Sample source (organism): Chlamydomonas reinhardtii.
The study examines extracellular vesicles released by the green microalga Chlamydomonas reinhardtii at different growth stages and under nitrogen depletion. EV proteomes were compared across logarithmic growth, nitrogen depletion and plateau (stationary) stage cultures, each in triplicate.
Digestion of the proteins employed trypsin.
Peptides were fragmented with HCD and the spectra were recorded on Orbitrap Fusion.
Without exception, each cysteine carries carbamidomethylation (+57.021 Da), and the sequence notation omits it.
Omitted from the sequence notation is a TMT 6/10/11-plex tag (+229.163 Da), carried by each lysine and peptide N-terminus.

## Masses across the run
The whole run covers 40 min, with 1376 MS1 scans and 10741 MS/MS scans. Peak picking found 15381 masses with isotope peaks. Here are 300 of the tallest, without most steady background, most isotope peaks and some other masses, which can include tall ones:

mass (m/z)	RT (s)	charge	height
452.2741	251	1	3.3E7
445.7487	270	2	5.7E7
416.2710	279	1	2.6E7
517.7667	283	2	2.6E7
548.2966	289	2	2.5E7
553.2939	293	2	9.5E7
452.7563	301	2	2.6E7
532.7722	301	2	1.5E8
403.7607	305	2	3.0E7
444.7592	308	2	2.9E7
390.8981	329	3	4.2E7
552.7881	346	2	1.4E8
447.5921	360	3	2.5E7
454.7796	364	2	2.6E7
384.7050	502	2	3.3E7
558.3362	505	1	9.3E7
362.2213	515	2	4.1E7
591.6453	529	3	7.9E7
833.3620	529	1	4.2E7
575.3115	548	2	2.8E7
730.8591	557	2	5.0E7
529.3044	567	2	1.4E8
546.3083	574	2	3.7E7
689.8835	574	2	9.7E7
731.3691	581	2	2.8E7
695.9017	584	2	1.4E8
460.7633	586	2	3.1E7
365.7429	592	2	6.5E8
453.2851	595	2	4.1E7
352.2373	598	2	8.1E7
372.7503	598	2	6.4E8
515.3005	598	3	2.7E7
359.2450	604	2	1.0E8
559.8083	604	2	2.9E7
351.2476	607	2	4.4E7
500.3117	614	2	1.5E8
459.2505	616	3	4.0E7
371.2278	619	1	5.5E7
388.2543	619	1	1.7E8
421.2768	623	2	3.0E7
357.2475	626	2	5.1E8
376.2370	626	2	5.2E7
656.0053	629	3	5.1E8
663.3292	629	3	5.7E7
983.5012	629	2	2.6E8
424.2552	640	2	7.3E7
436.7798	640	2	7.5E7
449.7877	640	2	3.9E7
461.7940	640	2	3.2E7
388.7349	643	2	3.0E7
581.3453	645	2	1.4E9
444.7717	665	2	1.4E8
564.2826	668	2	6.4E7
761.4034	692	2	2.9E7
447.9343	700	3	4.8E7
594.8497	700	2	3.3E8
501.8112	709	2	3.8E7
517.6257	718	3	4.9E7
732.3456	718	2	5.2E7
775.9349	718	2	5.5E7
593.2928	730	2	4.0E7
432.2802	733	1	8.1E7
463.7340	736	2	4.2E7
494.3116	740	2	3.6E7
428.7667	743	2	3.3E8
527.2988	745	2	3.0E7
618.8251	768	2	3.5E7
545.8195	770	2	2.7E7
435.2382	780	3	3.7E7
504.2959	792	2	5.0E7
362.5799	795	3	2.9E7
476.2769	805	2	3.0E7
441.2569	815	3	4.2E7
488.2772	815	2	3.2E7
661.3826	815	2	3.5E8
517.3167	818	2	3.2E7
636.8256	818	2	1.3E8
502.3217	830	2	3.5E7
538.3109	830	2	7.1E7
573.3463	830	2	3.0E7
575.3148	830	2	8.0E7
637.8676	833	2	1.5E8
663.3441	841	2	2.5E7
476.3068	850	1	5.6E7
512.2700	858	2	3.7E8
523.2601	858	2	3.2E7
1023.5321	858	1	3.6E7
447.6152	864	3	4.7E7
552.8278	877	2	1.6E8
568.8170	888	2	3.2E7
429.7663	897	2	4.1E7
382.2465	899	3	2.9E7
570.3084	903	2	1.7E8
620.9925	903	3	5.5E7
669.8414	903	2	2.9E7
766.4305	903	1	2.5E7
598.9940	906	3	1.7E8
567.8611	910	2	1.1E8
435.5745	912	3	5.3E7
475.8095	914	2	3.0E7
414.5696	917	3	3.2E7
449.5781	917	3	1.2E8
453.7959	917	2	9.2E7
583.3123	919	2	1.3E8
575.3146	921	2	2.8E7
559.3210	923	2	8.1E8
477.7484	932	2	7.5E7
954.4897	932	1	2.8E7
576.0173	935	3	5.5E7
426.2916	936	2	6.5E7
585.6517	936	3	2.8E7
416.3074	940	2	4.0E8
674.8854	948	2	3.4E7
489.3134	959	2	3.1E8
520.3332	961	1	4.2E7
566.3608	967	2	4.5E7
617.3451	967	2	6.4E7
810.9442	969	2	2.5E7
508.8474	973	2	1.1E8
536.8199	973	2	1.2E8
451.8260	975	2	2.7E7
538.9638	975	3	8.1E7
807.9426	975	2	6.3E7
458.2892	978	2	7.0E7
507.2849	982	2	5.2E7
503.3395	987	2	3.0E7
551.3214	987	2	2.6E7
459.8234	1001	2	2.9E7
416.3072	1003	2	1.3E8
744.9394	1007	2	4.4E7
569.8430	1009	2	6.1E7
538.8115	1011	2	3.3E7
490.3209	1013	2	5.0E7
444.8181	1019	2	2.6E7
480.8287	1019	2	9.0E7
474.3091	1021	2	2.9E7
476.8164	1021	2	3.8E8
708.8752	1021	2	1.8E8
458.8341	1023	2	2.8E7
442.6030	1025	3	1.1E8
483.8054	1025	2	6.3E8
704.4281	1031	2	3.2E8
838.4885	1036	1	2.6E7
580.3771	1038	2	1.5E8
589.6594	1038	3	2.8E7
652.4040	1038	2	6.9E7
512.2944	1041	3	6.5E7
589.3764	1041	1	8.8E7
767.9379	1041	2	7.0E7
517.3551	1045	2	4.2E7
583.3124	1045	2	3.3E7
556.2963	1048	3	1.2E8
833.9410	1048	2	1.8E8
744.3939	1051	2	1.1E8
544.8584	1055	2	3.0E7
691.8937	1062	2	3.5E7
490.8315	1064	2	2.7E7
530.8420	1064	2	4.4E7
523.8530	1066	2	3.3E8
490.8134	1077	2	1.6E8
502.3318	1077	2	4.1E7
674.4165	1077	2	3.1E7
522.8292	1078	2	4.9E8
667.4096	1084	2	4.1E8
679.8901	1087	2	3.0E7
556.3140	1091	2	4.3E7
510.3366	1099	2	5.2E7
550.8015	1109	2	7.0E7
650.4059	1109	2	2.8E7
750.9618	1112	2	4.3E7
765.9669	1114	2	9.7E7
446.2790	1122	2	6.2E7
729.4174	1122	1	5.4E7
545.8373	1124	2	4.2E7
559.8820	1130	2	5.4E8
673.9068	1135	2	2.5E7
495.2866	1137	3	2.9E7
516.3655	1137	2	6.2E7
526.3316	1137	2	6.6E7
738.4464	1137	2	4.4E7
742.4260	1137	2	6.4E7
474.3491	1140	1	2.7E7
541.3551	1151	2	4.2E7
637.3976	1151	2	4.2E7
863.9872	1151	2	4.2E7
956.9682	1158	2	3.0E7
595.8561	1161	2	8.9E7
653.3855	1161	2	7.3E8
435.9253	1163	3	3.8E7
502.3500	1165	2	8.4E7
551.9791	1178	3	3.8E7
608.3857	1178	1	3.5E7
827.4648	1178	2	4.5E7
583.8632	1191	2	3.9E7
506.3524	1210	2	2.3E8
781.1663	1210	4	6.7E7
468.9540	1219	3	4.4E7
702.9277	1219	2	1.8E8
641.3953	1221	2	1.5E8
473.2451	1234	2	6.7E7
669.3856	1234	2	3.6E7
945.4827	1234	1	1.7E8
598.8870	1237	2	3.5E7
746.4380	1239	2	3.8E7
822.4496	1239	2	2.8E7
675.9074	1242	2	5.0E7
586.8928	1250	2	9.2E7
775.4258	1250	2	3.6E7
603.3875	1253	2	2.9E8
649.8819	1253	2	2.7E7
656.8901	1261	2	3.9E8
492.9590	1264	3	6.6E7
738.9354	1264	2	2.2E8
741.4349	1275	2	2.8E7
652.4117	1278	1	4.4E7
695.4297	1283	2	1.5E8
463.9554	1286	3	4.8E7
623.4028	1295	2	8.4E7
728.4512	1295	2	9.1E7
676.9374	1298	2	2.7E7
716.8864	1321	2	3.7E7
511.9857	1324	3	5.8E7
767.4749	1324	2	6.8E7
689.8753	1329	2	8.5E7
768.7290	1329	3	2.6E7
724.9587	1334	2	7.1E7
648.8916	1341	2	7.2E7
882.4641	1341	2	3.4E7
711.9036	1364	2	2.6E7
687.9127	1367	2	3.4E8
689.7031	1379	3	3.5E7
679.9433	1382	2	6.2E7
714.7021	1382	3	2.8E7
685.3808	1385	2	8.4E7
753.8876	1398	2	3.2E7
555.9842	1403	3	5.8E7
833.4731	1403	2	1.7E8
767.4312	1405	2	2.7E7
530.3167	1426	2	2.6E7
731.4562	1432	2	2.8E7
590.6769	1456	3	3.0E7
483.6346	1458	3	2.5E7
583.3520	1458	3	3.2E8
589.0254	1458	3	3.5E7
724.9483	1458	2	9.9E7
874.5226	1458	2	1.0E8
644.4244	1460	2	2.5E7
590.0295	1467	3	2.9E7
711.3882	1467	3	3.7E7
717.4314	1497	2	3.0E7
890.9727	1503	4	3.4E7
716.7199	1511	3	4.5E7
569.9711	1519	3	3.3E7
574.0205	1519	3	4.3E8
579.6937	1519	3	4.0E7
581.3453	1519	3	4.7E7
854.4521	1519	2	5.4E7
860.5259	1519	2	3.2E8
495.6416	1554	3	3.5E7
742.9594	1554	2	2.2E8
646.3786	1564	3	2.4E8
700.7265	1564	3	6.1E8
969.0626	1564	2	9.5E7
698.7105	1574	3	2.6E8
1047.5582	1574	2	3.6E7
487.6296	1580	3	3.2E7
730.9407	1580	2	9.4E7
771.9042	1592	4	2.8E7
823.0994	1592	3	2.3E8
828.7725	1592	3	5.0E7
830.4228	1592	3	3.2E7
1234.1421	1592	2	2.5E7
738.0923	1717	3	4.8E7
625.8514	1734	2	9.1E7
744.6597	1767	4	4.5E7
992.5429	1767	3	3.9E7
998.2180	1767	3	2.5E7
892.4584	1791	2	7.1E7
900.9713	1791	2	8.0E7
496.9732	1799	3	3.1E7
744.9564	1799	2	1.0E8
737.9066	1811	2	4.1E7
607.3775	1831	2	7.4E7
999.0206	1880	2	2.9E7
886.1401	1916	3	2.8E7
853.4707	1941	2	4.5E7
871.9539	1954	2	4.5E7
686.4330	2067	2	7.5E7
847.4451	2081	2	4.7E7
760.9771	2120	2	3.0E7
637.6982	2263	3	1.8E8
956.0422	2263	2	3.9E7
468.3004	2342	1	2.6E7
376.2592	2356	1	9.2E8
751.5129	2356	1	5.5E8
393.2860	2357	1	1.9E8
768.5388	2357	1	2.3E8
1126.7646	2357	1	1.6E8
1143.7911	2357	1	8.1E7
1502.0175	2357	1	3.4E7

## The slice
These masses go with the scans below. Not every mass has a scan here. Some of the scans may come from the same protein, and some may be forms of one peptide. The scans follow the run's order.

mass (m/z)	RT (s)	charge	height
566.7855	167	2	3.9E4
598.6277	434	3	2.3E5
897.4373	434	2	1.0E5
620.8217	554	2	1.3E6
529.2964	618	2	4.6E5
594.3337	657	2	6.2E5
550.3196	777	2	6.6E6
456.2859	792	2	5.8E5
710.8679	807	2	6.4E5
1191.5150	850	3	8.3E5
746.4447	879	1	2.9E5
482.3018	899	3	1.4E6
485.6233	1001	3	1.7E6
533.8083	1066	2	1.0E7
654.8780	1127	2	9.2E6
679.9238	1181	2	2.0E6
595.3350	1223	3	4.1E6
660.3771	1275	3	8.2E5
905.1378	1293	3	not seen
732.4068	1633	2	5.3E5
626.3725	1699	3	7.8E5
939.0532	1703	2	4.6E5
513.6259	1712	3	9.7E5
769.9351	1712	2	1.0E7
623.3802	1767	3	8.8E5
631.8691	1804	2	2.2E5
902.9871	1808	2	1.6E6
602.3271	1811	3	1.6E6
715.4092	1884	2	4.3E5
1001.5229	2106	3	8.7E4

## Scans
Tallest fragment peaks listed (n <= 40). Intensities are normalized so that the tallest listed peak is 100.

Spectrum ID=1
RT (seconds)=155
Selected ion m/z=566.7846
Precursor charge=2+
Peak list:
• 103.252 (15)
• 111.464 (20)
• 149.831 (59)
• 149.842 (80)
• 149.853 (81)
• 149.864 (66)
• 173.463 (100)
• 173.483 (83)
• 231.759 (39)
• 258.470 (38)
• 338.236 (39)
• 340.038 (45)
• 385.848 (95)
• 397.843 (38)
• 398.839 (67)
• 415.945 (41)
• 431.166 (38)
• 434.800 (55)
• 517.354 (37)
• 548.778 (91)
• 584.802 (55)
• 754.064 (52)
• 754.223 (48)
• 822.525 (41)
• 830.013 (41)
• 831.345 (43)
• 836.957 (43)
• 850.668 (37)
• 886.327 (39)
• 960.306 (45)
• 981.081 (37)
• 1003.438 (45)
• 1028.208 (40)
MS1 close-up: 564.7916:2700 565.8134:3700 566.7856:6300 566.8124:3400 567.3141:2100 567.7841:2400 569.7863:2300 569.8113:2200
Assignment: no reliable match

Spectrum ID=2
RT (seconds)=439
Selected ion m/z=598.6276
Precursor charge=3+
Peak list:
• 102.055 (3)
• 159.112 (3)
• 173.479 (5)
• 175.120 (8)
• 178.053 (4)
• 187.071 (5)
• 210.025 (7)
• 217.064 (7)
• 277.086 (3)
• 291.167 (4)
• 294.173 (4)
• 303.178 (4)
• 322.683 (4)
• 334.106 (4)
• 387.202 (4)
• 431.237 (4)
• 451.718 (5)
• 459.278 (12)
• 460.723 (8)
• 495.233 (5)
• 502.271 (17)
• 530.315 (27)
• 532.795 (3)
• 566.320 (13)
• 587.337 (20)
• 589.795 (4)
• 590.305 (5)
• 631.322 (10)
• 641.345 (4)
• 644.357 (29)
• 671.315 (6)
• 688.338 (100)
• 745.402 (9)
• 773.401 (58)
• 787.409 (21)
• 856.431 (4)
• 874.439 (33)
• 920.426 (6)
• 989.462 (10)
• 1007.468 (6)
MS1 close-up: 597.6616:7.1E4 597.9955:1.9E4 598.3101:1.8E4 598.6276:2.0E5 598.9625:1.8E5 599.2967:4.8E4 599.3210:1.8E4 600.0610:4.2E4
Assignment: SAAAGGEM(ox)SVGEAQQR - confident
Protein: Uncharacterized protein (CHLRE_03g172950v5, A0A2K3DX78)
Peak labels: 175.12 [y1]; 303.18 [y2]; 431.24 [y3]; 502.27 [y4]; 631.32 [y5]; 688.34 [y6]; 787.41 [y7]; 874.44 [y8]; 459.28 [b3]; 530.32 [b4]; 587.34 [b5]; 644.36 [b6]; 773.40 [b7]; 1007.47 [b9]; 671.32 [y6-NH3]; 856.43 [y8-H2O]; 989.46 [b9-H2O]; 745.40 [a7]; 187.07 [GE internal]; 277.09 [EM(ox) internal]; 334.11 [GEM(ox) internal]; 102.06 [imm(E)]

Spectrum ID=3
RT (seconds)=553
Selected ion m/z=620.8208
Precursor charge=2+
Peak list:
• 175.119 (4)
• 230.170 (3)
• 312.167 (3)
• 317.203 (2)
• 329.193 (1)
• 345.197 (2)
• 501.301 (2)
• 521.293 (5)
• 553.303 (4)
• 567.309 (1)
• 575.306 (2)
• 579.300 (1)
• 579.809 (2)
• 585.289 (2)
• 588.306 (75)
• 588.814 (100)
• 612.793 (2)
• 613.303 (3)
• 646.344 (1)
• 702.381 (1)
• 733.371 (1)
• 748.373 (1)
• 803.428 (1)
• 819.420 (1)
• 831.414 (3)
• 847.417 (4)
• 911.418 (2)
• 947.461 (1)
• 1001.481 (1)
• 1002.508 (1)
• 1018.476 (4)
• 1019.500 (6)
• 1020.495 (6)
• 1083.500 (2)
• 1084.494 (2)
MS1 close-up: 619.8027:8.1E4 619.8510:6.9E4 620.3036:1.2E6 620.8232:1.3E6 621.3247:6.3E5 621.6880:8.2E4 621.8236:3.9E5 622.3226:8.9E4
Assignment: GAM(ox)NFTQAR - possible
Protein: Uncharacterized protein (CHLRE_16g685573v5, A8JBB0), if the peptide is right
Peak labels: 175.12 [y1]; 702.38 [b5-CH4SO]; 748.37 [b5-H2O]; 803.43 [b6-CH4SO]; 230.17 [intact tag]

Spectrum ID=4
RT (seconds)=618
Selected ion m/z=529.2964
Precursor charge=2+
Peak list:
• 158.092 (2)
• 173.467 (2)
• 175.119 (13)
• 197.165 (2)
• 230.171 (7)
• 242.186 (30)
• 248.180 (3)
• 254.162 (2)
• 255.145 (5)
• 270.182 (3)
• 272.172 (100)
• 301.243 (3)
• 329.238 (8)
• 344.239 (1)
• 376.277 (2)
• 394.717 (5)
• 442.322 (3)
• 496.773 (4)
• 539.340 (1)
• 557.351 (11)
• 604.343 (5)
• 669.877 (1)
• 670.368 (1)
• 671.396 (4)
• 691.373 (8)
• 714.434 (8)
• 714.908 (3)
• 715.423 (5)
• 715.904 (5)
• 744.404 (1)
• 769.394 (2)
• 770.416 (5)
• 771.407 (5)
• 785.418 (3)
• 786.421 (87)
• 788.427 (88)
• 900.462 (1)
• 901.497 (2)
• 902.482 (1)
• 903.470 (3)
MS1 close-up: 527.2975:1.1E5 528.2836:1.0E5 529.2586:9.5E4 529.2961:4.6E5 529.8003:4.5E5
Assignment: VLDNDPR - confident
Protein: Coenzyme Q-binding protein COQ10 START domain-containing protein (CHLRE_14g616250v5, A0A2K3CXL6)
Peak labels: 175.12 [y1]; 272.17 [y2]; 329.24 [b1]; 442.32 [b2]; 557.35 [b3]; 671.40 [b4]; 786.42 [b5]; 158.09 [y1-NH3]; 254.16 [y2-H2O]; 255.15 [y2-NH3]; 539.34 [b3-H2O]; 769.39 [b5-NH3]; 301.24 [a1]; 230.17 [intact tag]

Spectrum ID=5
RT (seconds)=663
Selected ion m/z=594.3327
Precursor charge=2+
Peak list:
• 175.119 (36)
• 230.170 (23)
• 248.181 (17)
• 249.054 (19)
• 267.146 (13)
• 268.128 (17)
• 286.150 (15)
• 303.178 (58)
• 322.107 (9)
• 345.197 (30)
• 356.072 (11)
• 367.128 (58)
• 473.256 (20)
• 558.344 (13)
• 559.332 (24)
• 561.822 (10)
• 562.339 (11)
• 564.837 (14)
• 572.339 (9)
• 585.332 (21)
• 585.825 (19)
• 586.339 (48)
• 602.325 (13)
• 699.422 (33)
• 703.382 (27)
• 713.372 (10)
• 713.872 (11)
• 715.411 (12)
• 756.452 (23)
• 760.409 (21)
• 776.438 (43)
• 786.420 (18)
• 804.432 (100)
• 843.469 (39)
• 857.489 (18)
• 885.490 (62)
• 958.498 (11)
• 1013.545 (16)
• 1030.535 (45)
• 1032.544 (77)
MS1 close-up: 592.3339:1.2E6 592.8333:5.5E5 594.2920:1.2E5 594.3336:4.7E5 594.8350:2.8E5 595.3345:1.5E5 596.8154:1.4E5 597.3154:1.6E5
Assignment: DQIIGEQR - confident
Protein: Kinesin-like protein KIN-8B (CHLRE_13g602400v5, A0A2K3D1C7)
Peak labels: 175.12 [y1]; 303.18 [y2]; 602.33 [y5]; 715.41 [y6]; 843.47 [y7]; 345.20 [b1]; 473.26 [b2]; 586.34 [b3]; 699.42 [b4]; 756.45 [b5]; 885.49 [b6]; 1013.55 [b7]; 286.15 [y2-NH3]; 558.34 [a3]; 857.49 [a6]; 585.33 [precursor-H2O 2+]; 585.83 [precursor-NH3 2+]; 230.17 [intact tag]

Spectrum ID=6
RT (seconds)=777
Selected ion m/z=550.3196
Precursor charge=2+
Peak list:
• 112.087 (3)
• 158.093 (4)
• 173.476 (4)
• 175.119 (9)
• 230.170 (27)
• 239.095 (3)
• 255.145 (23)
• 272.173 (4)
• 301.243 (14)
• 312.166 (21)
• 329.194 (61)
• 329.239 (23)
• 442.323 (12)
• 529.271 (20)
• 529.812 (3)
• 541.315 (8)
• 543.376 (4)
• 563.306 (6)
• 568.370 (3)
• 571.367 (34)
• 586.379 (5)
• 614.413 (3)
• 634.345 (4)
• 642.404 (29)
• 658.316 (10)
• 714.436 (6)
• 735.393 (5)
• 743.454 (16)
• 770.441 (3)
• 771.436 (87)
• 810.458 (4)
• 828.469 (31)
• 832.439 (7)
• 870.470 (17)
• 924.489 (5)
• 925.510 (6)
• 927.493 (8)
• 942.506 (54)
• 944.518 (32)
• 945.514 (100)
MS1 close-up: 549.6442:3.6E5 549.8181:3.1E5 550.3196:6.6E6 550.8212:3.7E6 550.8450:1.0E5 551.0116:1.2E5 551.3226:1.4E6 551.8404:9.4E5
Assignment: VLEAEGPR - confident
Protein: Pyrrolo-quinoline quinone repeat domain-containing protein (CHLRE_16g691150v5, A0A2K3CSJ0)
Peak labels: 175.12 [y1]; 272.17 [y2]; 329.19 [y3]; 529.27 [y5]; 658.32 [y6]; 329.24 [b1]; 442.32 [b2]; 571.37 [b3]; 642.40 [b4]; 828.47 [b6]; 158.09 [y1-NH3]; 255.15 [y2-NH3]; 312.17 [y3-NH3]; 810.46 [b6-H2O]; 301.24 [a1]; 543.38 [a3]; 541.32 [precursor-H2O 2+]; 112.09 [imm(R-NH3)]; 230.17 [intact tag]

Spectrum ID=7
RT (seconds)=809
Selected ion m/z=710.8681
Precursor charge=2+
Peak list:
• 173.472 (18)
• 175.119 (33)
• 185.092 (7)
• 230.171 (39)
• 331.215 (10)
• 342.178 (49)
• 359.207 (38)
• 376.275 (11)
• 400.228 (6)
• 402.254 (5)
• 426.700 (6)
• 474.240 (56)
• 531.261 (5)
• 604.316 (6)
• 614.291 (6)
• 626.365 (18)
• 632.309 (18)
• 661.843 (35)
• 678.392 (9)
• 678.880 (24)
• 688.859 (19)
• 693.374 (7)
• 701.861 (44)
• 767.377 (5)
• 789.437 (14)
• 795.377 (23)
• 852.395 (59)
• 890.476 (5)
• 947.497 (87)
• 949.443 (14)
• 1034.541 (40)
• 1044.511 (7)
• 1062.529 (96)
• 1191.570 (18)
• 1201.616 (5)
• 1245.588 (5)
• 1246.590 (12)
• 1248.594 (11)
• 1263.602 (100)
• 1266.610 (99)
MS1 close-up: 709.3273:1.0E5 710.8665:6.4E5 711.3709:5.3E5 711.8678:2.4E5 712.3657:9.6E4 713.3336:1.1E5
Assignment: EDGTYGPIPSR - confident
Protein: prolycopene isomerase (CHLRE_16g651923v5, A0A2K3CSZ6)
Peak labels: 175.12 [y1]; 626.37 [y6]; 890.48 [y8]; 947.50 [y9]; 474.24 [b2]; 531.26 [b3]; 632.31 [b4]; 795.38 [b5]; 852.40 [b6]; 949.44 [b7]; 1062.53 [b8]; 342.18 [y3-NH3]; 614.29 [b4-H2O]; 1044.51 [b8-H2O]; 331.22 [a1]; 604.32 [a4]; 767.38 [a5]; 1034.54 [a8]; 701.86 [precursor-H2O 2+]; 185.09 [PS internal]; 230.17 [intact tag]

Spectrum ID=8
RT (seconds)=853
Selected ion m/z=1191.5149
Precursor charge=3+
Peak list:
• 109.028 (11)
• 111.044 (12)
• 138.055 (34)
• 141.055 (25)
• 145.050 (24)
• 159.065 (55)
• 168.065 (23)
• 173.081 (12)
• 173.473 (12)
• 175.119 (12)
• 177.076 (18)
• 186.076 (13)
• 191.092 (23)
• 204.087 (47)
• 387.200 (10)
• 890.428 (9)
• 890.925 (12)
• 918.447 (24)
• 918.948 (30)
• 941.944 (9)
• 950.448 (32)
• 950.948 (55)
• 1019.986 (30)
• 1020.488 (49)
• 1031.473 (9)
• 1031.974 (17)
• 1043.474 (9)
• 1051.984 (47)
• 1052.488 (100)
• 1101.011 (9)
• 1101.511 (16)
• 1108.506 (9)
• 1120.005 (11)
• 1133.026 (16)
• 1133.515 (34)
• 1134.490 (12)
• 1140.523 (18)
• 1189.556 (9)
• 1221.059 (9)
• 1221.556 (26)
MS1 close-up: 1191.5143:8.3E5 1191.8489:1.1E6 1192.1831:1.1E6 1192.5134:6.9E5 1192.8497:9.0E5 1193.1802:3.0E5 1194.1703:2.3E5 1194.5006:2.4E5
Assignment: unknown

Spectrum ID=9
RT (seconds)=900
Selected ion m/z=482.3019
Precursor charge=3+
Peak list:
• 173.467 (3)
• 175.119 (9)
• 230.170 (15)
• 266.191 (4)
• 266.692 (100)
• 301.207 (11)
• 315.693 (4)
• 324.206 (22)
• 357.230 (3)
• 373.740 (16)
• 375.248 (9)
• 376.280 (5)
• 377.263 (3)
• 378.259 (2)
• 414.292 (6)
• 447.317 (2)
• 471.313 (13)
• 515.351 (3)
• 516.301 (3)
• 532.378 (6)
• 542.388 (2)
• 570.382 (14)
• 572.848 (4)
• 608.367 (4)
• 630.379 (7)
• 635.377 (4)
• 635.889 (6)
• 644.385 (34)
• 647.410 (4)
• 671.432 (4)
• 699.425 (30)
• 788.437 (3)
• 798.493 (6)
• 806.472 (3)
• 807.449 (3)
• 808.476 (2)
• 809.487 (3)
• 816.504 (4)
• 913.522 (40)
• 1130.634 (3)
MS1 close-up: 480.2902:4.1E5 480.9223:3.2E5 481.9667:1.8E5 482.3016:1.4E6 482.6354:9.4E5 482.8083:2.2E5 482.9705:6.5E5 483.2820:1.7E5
Assignment: AIGVEVN(deam)KR - confident
Protein: Ribosomal protein L21 (CHLRE_06g278135v5, A0A2K3DNY1)
Peak labels: 175.12 [y1]; 532.38 [y2]; 266.69 [y2 2+]; 647.41 [y3]; 324.21 [y3 2+]; 373.74 [y4 2+]; 572.85 [y8 2+]; 301.21 [b1]; 414.29 [b2]; 471.31 [b3]; 570.38 [b4]; 699.43 [b5]; 798.49 [b6]; 913.52 [b7]; 635.89 [b8 2+]; 515.35 [y2-NH3]; 630.38 [y3-NH3]; 315.69 [y3-NH3 2+]; 542.39 [a4]; 671.43 [a5]; 230.17 [intact tag]

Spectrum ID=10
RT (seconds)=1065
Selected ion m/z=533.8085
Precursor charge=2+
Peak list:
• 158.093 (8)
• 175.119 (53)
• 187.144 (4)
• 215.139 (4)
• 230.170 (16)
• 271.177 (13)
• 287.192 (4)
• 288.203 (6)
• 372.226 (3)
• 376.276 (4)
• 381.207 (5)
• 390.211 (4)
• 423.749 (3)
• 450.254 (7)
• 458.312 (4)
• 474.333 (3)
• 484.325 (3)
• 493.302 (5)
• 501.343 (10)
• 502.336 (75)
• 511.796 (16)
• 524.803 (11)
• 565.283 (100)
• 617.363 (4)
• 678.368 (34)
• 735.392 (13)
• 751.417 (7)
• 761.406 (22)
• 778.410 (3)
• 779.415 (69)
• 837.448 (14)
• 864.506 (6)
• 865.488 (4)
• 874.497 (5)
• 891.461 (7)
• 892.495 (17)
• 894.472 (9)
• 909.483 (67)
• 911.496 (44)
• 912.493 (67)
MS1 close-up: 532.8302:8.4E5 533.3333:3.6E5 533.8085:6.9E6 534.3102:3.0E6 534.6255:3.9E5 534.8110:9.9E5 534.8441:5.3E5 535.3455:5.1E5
Assignment: GYDLTIR - probable
Protein: Uncharacterized protein (CHLRE_16g685573v5, A8JBB0)
Peak labels: 175.12 [y1]; 288.20 [y2]; 502.34 [y4]; 617.36 [y5]; 287.19 [b1]; 450.25 [b2]; 565.28 [b3]; 678.37 [b4]; 779.42 [b5]; 892.50 [b6]; 158.09 [y1-NH3]; 271.18 [y2-NH3]; 372.23 [y3-NH3]; 484.33 [y4-H2O]; 761.41 [b5-H2O]; 874.50 [b6-H2O]; 751.42 [a5]; 864.51 [a6]; 524.80 [precursor-H2O 2+]; 187.14 [LT-CO internal]; 215.14 [LT internal]; 230.17 [intact tag]

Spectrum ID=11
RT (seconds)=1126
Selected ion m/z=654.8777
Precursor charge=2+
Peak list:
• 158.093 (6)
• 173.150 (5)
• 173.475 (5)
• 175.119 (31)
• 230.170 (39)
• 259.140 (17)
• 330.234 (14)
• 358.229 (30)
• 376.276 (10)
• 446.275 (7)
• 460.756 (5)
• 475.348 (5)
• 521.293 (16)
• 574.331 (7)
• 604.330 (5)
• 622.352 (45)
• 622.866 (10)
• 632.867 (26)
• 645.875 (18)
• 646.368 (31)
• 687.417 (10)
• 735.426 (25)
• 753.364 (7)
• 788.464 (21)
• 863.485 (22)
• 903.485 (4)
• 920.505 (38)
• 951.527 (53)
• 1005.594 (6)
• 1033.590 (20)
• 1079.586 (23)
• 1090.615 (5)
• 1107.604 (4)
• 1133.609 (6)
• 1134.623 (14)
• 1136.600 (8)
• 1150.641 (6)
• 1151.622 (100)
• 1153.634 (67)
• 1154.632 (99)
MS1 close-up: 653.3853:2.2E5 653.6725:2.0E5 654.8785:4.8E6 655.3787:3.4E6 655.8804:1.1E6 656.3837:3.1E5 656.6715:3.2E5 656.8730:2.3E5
Assignment: QYTIQGLTR - confident
Protein: Uncharacterized protein (CHLRE_16g685573v5, A8JBB0)
Peak labels: 175.12 [y1]; 446.28 [y4]; 574.33 [y5]; 687.42 [y6]; 788.46 [y7]; 951.53 [y8]; 358.23 [b1]; 521.29 [b2]; 735.43 [b4]; 863.49 [b5]; 920.51 [b6]; 1033.59 [b7]; 158.09 [y1-NH3]; 259.14 [y2-NH3]; 604.33 [b3-H2O]; 903.49 [b6-NH3]; 330.23 [a1]; 1005.59 [a7]; 645.88 [precursor-H2O 2+]; 646.37 [precursor-NH3 2+]; 230.17 [intact tag]

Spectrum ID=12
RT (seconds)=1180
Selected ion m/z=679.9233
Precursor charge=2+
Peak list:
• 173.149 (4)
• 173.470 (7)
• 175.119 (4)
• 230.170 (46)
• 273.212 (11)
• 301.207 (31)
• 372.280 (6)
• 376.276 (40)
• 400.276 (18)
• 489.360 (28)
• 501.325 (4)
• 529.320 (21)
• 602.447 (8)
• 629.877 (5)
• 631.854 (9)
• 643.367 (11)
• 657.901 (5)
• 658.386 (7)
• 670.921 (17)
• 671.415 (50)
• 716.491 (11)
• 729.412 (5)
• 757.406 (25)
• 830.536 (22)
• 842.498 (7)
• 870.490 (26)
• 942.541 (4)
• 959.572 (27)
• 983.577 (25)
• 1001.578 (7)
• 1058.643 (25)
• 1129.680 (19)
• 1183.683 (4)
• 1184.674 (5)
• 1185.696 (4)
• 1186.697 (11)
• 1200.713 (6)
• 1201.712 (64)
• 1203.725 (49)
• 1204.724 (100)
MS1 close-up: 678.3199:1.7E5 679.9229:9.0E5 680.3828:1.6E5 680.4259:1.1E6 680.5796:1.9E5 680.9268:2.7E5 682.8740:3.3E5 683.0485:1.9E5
Assignment: AVENNLLK - confident
Protein: Uncharacterized protein (CHLRE_02g099150v5, A8I1Y7)
Peak labels: 376.28 [y1]; 489.36 [y2]; 602.45 [y3]; 716.49 [y4]; 830.54 [y5]; 959.57 [y6]; 1058.64 [y7]; 301.21 [b1]; 400.28 [b2]; 529.32 [b3]; 643.37 [b4]; 757.41 [b5]; 870.49 [b6]; 983.58 [b7]; 942.54 [y6-NH3]; 273.21 [a1]; 372.28 [a2]; 501.33 [a3]; 729.41 [a5]; 842.50 [a6]; 670.92 [precursor-H2O 2+]; 671.42 [precursor-NH3 2+]; 230.17 [intact tag]

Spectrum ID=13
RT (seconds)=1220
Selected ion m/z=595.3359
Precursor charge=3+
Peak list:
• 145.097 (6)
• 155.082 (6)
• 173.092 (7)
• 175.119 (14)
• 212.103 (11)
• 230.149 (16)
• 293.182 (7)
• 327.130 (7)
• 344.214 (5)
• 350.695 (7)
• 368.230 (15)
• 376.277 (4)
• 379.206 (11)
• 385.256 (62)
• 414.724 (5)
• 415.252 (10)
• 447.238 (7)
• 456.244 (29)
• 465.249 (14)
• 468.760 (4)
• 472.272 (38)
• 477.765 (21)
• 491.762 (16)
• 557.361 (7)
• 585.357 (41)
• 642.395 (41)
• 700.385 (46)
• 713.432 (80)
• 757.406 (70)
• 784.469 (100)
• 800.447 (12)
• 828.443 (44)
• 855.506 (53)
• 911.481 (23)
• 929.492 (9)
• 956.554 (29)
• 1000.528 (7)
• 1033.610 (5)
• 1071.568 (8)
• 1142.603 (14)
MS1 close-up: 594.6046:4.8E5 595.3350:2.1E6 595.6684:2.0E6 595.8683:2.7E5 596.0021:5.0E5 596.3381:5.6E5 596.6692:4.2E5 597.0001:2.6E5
Assignment: unknown

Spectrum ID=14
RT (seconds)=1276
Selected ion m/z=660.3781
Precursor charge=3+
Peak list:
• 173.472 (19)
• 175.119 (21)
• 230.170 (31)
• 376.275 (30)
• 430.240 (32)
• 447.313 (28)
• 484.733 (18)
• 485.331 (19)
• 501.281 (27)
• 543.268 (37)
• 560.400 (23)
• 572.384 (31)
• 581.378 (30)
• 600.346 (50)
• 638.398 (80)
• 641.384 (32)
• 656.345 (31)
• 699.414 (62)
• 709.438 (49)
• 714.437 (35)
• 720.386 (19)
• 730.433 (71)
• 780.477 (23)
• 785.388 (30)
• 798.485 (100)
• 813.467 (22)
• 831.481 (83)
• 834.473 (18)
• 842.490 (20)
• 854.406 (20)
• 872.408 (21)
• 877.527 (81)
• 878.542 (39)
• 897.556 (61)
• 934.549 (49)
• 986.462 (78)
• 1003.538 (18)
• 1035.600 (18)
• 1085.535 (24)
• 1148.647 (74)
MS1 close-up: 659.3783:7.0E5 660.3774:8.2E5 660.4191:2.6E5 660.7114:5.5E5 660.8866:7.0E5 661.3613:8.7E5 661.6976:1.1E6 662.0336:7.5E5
Assignment: AALSSATP(ox)TGPAAGPLPVR - probable
Protein: C-type lectin domain-containing protein (CHLRE_01g002861v5, A0A2K3E4Z2)
Peak labels: 175.12 [y1]; 581.38 [y5]; 638.40 [y6]; 709.44 [y7]; 780.48 [y8]; 877.53 [y9]; 934.55 [y10]; 1035.60 [y11]; 1148.65 [y12]; 485.33 [b3]; 730.43 [b6]; 831.48 [b7]; 641.38 [b5-H2O]; 813.47 [b7-H2O]; 230.17 [intact tag]

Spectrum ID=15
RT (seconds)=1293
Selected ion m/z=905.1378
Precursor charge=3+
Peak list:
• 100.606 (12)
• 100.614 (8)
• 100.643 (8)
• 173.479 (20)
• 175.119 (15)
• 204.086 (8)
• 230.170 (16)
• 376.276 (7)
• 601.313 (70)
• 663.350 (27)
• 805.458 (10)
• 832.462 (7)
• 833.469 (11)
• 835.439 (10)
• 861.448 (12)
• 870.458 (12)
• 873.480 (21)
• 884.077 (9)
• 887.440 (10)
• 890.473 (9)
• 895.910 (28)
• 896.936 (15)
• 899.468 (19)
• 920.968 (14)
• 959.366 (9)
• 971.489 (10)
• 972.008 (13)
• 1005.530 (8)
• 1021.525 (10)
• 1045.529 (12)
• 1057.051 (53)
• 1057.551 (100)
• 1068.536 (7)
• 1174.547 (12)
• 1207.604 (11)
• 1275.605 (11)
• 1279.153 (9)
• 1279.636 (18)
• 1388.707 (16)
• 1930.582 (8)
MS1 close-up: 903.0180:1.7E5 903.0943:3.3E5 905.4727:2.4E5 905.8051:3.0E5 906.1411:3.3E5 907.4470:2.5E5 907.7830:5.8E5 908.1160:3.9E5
Assignment: AGQDIRPVGSDITEGDTVLQAGER - probable
Protein: Molybdopterin biosynthesis protein CNX1 (CHLRE_10g451400v5, A0A2K3DB71)
Peak labels: 175.12 [y1]; 873.48 [y8]; 1045.53 [y10]; 1174.55 [y11]; 1275.61 [y12]; 1388.71 [y13]; 1057.05 [y20 2+]; 601.31 [b4]; 663.35 [b11 2+]; 920.97 [b16 2+]; 971.49 [b17 2+]; 899.47 [precursor-NH3 3+]; 230.17 [intact tag]; 1057.55 [y20 2+ isotope]

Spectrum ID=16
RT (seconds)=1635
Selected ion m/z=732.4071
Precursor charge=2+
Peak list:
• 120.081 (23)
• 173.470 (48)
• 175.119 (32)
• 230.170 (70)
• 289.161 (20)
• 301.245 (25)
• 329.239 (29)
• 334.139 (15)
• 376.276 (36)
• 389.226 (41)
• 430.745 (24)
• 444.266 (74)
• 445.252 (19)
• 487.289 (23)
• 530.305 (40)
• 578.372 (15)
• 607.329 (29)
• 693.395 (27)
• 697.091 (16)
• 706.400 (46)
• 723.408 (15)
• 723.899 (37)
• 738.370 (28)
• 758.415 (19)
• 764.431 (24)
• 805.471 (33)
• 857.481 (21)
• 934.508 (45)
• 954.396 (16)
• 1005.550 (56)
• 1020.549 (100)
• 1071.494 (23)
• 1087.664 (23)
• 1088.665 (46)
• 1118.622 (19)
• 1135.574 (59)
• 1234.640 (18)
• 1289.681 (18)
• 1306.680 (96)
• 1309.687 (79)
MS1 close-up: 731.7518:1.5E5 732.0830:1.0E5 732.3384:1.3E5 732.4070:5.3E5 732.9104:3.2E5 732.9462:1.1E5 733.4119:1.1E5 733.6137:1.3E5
Assignment: VDYVVEAIGNR - confident
Protein: Uncharacterized protein (CHLRE_11g477850v5, A0A2K3D8G2)
Peak labels: 175.12 [y1]; 289.16 [y2]; 530.31 [y5]; 758.42 [y7]; 857.48 [y8]; 1020.55 [y9]; 1135.57 [y10]; 329.24 [b1]; 444.27 [b2]; 607.33 [b3]; 706.40 [b4]; 805.47 [b5]; 934.51 [b6]; 1005.55 [b7]; 1118.62 [b8]; 1289.68 [b10]; 301.25 [a1]; 723.41 [precursor-H2O 2+]; 723.90 [precursor-NH3 2+]; 230.17 [intact tag]

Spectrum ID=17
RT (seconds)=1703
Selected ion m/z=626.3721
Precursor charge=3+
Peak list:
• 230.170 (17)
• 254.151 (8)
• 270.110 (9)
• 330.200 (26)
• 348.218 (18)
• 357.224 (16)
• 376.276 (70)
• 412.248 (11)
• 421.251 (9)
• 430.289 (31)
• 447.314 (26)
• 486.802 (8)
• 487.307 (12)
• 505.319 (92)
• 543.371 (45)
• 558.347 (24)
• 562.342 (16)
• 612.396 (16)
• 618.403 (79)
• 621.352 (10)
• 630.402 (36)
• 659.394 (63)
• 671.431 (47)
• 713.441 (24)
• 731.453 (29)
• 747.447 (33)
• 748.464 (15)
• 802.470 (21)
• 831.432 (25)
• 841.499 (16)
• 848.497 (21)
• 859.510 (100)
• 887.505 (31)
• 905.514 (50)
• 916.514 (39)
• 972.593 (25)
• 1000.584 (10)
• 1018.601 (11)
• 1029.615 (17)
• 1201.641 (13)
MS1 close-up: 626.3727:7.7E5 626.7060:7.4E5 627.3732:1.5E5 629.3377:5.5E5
Assignment: SIISTQLGTELEK - confident
Protein: Acyl carrier protein (CHLRE_13g577100v5, Q6UKY5)
Peak labels: 376.28 [y1]; 505.32 [y2]; 618.40 [y3]; 747.45 [y4]; 848.50 [y5]; 905.51 [y6]; 1018.60 [y7]; 430.29 [b2]; 543.37 [b3]; 630.40 [b4]; 731.45 [b5]; 859.51 [b6]; 972.59 [b7]; 1029.62 [b8]; 487.31 [y2-H2O]; 887.51 [y6-H2O]; 1000.58 [y7-H2O]; 612.40 [b4-H2O]; 713.44 [b5-H2O]; 841.50 [b6-H2O]; 230.17 [intact tag]

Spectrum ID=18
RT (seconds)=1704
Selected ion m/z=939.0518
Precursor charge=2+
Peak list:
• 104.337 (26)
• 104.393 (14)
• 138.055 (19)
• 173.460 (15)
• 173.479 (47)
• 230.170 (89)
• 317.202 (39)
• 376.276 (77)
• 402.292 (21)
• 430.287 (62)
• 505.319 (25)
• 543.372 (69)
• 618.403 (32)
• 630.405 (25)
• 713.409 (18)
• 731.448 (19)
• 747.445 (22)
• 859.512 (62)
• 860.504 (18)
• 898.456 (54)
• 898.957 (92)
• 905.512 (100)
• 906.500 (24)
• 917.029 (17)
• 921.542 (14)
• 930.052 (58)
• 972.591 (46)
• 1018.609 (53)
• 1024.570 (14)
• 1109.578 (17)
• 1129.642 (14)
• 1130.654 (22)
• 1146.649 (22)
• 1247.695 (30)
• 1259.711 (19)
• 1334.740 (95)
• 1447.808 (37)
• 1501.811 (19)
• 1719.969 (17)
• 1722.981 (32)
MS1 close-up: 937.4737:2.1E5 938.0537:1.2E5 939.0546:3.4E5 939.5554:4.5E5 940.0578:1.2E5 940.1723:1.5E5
Same neutral mass as scan 17, in a different charge state and at about the same time. Shared peaks include scan 17's b6, b7, y1, y2, y3, y4, y6 and y7.
Assignment: SIISTQLGTELEK - confident
Protein: Acyl carrier protein (CHLRE_13g577100v5, Q6UKY5)
Peak labels: 376.28 [y1]; 505.32 [y2]; 618.40 [y3]; 747.45 [y4]; 905.51 [y6]; 1018.61 [y7]; 1146.65 [y8]; 1247.70 [y9]; 1334.74 [y10]; 1447.81 [y11]; 317.20 [b1]; 430.29 [b2]; 543.37 [b3]; 630.41 [b4]; 731.45 [b5]; 859.51 [b6]; 972.59 [b7]; 1130.65 [b9]; 1259.71 [b10]; 1501.81 [b12]; 1129.64 [y8-NH3]; 402.29 [a2]; 930.05 [precursor-H2O 2+]; 230.17 [intact tag]

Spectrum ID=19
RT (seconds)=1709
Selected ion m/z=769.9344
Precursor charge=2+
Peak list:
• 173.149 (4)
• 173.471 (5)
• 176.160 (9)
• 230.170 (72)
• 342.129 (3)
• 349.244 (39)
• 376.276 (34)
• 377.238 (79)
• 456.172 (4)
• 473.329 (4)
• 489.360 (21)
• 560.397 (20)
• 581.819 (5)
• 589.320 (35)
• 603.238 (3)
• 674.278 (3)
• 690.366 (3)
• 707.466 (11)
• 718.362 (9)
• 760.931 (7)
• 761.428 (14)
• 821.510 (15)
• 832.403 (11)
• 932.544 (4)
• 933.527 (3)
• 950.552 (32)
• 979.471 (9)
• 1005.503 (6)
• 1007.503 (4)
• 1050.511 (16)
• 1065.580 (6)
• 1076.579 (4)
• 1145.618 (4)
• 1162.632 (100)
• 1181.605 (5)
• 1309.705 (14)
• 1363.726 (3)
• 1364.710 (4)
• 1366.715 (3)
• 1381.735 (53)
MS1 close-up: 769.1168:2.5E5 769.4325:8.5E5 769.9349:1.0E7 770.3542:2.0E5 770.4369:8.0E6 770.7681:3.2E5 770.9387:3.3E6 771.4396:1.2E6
Assignment: FPDENFALK - confident
Protein: Peptidyl-prolyl cis-trans isomerase (CHLRE_06g284900v5, A8J282)
Peak labels: 376.28 [y1]; 489.36 [y2]; 560.40 [y3]; 707.47 [y4]; 821.51 [y5]; 950.55 [y6]; 1065.58 [y7]; 1162.63 [y8]; 581.82 [y8 2+]; 377.24 [b1]; 589.32 [b3]; 718.36 [b4]; 832.40 [b5]; 979.47 [b6]; 1050.51 [b7]; 932.54 [y6-H2O]; 933.53 [y6-NH3]; 349.24 [a1]; 690.37 [a4]; 760.93 [precursor-H2O 2+]; 761.43 [precursor-NH3 2+]; 342.13 [PDE internal]; 456.17 [PDEN internal]; 603.24 [PDENF internal]; 674.28 [PDENFA internal]; 230.17 [intact tag]

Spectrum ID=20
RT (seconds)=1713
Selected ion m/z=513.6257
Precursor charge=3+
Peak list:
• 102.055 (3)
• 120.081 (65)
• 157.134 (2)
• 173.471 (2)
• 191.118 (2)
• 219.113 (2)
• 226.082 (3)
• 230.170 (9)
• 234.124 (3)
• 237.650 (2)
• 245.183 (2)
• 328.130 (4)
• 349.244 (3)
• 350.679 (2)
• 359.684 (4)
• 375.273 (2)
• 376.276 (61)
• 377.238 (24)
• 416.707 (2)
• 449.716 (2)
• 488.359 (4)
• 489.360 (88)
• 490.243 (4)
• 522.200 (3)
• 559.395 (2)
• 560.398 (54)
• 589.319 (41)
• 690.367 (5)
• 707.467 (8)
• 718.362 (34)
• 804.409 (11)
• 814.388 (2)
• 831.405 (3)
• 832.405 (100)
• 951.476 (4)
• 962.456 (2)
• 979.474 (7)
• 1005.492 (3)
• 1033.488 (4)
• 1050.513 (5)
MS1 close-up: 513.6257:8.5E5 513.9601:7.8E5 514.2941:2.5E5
Same neutral mass as scan 19, in a different charge state and at about the same time. Shared peaks include scan 19's b4, b5, b6, b7, y1, y2, y3 and y4.
Assignment: FPDENFALK - confident
Protein: Peptidyl-prolyl cis-trans isomerase (CHLRE_06g284900v5, A8J282)
Peak labels: 376.28 [y1]; 489.36 [y2]; 245.18 [y2 2+]; 560.40 [y3]; 707.47 [y4]; 377.24 [b1]; 589.32 [b3]; 718.36 [b4]; 832.41 [b5]; 979.47 [b6]; 1050.51 [b7]; 814.39 [b5-H2O]; 962.46 [b6-NH3]; 1033.49 [b7-NH3]; 349.24 [a1]; 690.37 [a4]; 804.41 [a5]; 951.48 [a6]; 191.12 [FA-CO internal]; 219.11 [FA internal]; 102.06 [imm(E)]; 120.08 [imm(F)]; 230.17 [intact tag]

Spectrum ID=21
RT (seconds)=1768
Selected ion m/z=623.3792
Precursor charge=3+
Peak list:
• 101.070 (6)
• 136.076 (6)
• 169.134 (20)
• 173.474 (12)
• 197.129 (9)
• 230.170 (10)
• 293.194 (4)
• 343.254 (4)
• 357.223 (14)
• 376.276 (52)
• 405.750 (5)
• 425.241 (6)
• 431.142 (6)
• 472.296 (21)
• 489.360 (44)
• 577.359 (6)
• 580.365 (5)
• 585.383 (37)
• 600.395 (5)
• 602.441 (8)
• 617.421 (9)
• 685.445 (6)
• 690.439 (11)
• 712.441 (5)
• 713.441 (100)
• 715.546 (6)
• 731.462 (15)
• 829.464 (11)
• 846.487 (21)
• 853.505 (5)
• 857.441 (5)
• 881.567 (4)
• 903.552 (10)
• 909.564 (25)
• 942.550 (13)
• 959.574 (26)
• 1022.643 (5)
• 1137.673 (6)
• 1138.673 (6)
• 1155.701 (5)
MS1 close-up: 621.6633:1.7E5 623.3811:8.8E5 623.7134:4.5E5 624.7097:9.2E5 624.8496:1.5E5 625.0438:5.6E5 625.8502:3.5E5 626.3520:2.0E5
Assignment: ELIQPVLDNQLK - confident
Protein: Proteasome subunit beta (CHLRE_26g756797v5, A0A2K3CN11)
Peak labels: 376.28 [y1]; 489.36 [y2]; 617.42 [y3]; 731.46 [y4]; 846.49 [y5]; 959.57 [y6]; 1155.70 [y8]; 472.30 [b2]; 585.38 [b3]; 713.44 [b4]; 909.56 [b6]; 1022.64 [b7]; 1137.67 [b8]; 600.40 [y3-NH3]; 829.46 [y5-NH3]; 942.55 [y6-NH3]; 1138.67 [y8-NH3]; 685.45 [a4]; 881.57 [a6]; 169.13 [PV-CO internal]; 197.13 [PV internal]; 425.24 [PVLD internal]; 101.07 [imm(Q)]; 230.17 [intact tag]

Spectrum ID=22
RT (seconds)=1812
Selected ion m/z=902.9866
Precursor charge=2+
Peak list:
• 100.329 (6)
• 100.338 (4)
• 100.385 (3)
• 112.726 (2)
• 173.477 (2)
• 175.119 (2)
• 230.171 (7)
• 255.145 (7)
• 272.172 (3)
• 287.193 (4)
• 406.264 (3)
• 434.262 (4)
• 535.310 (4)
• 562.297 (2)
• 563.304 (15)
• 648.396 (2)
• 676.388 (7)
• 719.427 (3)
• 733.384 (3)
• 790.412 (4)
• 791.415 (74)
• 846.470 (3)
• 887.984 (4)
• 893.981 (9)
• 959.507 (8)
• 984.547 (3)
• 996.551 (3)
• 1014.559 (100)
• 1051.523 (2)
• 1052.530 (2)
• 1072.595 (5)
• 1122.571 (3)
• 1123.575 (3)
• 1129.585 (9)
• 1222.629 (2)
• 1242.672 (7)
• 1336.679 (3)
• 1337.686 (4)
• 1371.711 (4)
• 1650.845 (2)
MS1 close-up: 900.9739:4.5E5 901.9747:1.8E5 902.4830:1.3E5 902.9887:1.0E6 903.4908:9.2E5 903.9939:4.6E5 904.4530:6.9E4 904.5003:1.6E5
Assignment: GFEIDPALSSLSSPR - confident
Protein: Pyrrolo-quinoline quinone repeat domain-containing protein (CHLRE_16g691150v5, A0A2K3CSJ0)
Peak labels: 175.12 [y1]; 272.17 [y2]; 733.38 [y7]; 846.47 [y8]; 1014.56 [y10]; 1129.59 [y11]; 1242.67 [y12]; 1371.71 [y13]; 287.19 [b1]; 434.26 [b2]; 563.30 [b3]; 676.39 [b4]; 791.42 [b5]; 959.51 [b7]; 1072.60 [b8]; 255.15 [y2-NH3]; 996.55 [y10-H2O]; 406.26 [a2]; 535.31 [a3]; 648.40 [a4]; 893.98 [precursor-H2O 2+]; 230.17 [intact tag]

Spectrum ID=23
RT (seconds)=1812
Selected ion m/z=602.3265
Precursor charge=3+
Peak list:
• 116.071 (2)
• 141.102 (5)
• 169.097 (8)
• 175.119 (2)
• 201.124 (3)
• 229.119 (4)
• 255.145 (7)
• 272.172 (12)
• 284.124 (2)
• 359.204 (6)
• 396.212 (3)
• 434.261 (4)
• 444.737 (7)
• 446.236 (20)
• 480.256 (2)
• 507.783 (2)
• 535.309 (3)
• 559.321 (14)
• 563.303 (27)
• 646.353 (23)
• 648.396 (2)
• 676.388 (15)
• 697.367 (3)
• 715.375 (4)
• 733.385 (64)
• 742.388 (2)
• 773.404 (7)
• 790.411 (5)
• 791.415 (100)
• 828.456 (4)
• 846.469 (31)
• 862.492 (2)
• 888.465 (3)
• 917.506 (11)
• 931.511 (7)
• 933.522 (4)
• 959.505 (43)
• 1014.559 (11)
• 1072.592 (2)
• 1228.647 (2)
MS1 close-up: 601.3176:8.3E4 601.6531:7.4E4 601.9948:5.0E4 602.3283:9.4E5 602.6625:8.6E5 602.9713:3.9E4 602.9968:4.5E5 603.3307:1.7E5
The same neutral mass as scan 22, in a different charge state and at about the same time. Shared peaks include that scan's b5, b7, b8, y1, y2, y7, y8 and y10.
Assignment: GFEIDPALSSLSSPR - confident
Protein: Pyrrolo-quinoline quinone repeat domain-containing protein (CHLRE_16g691150v5, A0A2K3CSJ0)
Peak labels: 175.12 [y1]; 272.17 [y2]; 359.20 [y3]; 446.24 [y4]; 559.32 [y5]; 646.35 [y6]; 733.39 [y7]; 846.47 [y8]; 917.51 [y9]; 1014.56 [y10]; 507.78 [y10 2+]; 434.26 [b2]; 563.30 [b3]; 676.39 [b4]; 791.42 [b5]; 888.47 [b6]; 959.51 [b7]; 1072.59 [b8]; 255.15 [y2-NH3]; 715.38 [y7-H2O]; 828.46 [y8-H2O]; 773.40 [b5-H2O]; 1228.65 [b10-H2O]; 535.31 [a3]; 648.40 [a4]; 931.51 [a7]; 141.10 [PA-CO internal]; 169.10 [PA internal]; 201.12 [LS internal]; 229.12 [ID internal]; 284.12 [DPA internal]

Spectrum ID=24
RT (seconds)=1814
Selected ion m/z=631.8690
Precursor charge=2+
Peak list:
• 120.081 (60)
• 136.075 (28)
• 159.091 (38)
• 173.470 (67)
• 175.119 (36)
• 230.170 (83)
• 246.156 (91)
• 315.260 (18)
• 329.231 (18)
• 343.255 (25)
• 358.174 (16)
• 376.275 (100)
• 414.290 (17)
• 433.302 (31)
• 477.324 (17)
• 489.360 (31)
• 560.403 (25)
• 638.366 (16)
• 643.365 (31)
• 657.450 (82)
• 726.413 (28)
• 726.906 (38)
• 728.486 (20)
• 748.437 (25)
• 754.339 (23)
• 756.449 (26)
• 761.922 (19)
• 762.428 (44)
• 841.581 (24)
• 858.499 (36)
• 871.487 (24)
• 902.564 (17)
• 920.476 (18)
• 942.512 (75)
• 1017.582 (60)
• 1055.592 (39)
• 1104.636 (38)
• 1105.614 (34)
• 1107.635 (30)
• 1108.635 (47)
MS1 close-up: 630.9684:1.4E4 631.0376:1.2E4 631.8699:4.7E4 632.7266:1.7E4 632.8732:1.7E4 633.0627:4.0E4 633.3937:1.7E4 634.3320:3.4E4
Assignment: IALVFEDAR - confident
Protein: Plastid lipid-associated protein/fibrillin conserved domain-containing protein (CHLRE_01g039550v5, A0A2K3E7E9)
Peak labels: 175.12 [y1]; 246.16 [y2]; 920.48 [y8]; 343.26 [b1]; 414.29 [b2]; 902.56 [b6]; 1017.58 [b7]; 315.26 [a1]; 120.08 [imm(F)]; 230.17 [intact tag]

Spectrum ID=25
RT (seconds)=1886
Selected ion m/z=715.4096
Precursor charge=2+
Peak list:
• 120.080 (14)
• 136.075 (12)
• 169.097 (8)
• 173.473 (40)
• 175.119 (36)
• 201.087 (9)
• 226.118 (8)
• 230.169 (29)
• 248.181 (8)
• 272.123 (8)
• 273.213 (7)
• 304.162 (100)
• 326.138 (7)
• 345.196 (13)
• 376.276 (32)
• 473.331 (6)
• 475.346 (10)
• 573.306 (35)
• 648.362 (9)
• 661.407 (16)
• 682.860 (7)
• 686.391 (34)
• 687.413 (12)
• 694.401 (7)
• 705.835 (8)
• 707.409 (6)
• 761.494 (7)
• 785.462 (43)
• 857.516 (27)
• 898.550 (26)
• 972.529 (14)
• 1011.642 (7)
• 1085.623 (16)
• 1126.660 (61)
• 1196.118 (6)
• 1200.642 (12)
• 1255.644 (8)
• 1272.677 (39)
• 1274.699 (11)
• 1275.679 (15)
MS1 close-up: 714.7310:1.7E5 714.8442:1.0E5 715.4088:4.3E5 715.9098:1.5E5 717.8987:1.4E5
Assignment: DIDLVLLDER - confident
Protein: PhoD-like phosphatase metallophosphatase domain-containing protein (CHLRE_07g321350v5, A0A2K3DJ27)
Peak labels: 175.12 [y1]; 304.16 [y2]; 857.52 [y7]; 972.53 [y8]; 1085.62 [y9]; 345.20 [b1]; 573.31 [b3]; 686.39 [b4]; 785.46 [b5]; 898.55 [b6]; 1011.64 [b7]; 1126.66 [b8]; 230.17 [intact tag]

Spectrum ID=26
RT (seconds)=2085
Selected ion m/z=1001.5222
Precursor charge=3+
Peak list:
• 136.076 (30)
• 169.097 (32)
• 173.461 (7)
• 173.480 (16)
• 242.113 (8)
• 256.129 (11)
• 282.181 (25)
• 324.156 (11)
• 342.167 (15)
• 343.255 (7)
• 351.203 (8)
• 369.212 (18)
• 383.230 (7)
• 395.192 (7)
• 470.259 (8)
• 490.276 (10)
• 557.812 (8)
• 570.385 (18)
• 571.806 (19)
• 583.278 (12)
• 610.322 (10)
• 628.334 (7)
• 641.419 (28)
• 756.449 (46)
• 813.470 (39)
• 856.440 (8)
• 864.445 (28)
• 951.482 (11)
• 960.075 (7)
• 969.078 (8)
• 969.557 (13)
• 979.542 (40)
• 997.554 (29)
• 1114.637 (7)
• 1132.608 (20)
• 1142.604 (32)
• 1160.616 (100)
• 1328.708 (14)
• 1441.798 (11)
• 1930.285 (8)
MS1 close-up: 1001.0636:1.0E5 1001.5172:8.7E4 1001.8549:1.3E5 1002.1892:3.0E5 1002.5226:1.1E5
Assignment: no peptide assigned

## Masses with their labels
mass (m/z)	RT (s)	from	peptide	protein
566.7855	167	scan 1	unknown	-
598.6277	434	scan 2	SAAAGGEM(ox)SVGEAQQR	Uncharacterized protein (A0A2K3DX78)
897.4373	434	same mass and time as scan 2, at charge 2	SAAAGGEM(ox)SVGEAQQR	Uncharacterized protein (A0A2K3DX78)
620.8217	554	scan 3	GAM(ox)NFTQAR (uncertain)	Uncharacterized protein (A8JBB0), if the peptide is right
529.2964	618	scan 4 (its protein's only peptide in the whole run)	VLDNDPR	Coenzyme Q-binding protein COQ10 START domain-containing protein (A0A2K3CXL6) (rests on one peptide)
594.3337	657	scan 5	DQIIGEQR	Kinesin-like protein KIN-8B (A0A2K3D1C7)
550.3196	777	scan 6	VLEAEGPR	Pyrrolo-quinoline quinone repeat domain-containing protein (A0A2K3CSJ0)
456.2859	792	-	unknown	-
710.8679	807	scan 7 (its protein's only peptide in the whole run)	EDGTYGPIPSR	prolycopene isomerase (A0A2K3CSZ6) (rests on one peptide)
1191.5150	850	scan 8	unknown	-
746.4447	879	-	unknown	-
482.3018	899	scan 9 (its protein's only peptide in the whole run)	AIGVEVN(deam)KR	Ribosomal protein L21 (A0A2K3DNY1) (rests on one peptide)
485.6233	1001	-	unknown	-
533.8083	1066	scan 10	GYDLTIR	Uncharacterized protein (A8JBB0)
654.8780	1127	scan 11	QYTIQGLTR	Uncharacterized protein (A8JBB0)
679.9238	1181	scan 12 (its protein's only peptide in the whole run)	AVENNLLK	Uncharacterized protein (A8I1Y7) (rests on one peptide)
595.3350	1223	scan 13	unknown	-
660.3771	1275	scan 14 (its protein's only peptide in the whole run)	AALSSATP(ox)TGPAAGPLPVR	C-type lectin domain-containing protein (A0A2K3E4Z2) (rests on one peptide)
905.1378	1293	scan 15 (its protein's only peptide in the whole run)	AGQDIRPVGSDITEGDTVLQAGER	Molybdopterin biosynthesis protein CNX1 (A0A2K3DB71) (rests on one peptide)
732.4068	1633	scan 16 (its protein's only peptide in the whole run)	VDYVVEAIGNR	Uncharacterized protein (A0A2K3D8G2) (rests on one peptide)
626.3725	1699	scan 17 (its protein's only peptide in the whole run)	SIISTQLGTELEK	Acyl carrier protein (Q6UKY5) (rests on one peptide)
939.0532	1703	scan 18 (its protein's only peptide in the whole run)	SIISTQLGTELEK	Acyl carrier protein (Q6UKY5) (rests on one peptide)
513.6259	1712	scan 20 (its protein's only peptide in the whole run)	FPDENFALK	Peptidyl-prolyl cis-trans isomerase (A8J282) (rests on one peptide)
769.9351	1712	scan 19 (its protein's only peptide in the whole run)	FPDENFALK	Peptidyl-prolyl cis-trans isomerase (A8J282) (rests on one peptide)
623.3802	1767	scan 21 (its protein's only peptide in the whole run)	ELIQPVLDNQLK	Proteasome subunit beta (A0A2K3CN11) (rests on one peptide)
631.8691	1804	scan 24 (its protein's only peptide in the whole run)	IALVFEDAR	Plastid lipid-associated protein/fibrillin conserved domain-containing protein (A0A2K3E7E9) (rests on one peptide)
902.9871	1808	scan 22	GFEIDPALSSLSSPR	Pyrrolo-quinoline quinone repeat domain-containing protein (A0A2K3CSJ0)
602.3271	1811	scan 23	GFEIDPALSSLSSPR	Pyrrolo-quinoline quinone repeat domain-containing protein (A0A2K3CSJ0)
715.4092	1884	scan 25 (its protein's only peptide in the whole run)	DIDLVLLDER	PhoD-like phosphatase metallophosphatase domain-containing protein (A0A2K3DJ27) (rests on one peptide)
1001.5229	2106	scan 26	unknown	-

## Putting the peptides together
- Scans 6, 22 and 23: 2 peptides of Pyrrolo-quinoline quinone repeat domain-containing protein (CHLRE_16g691150v5, A0A2K3CSJ0). These scans cover residues 15-22 and 234-248 of its 499 residues.
- Scans 10 and 11: 2 peptides of Uncharacterized protein (CHLRE_16g685573v5, A8JBB0). These scans cover residues 332-338 and 392-400 of its 403 residues. Scan 3 may belong here too.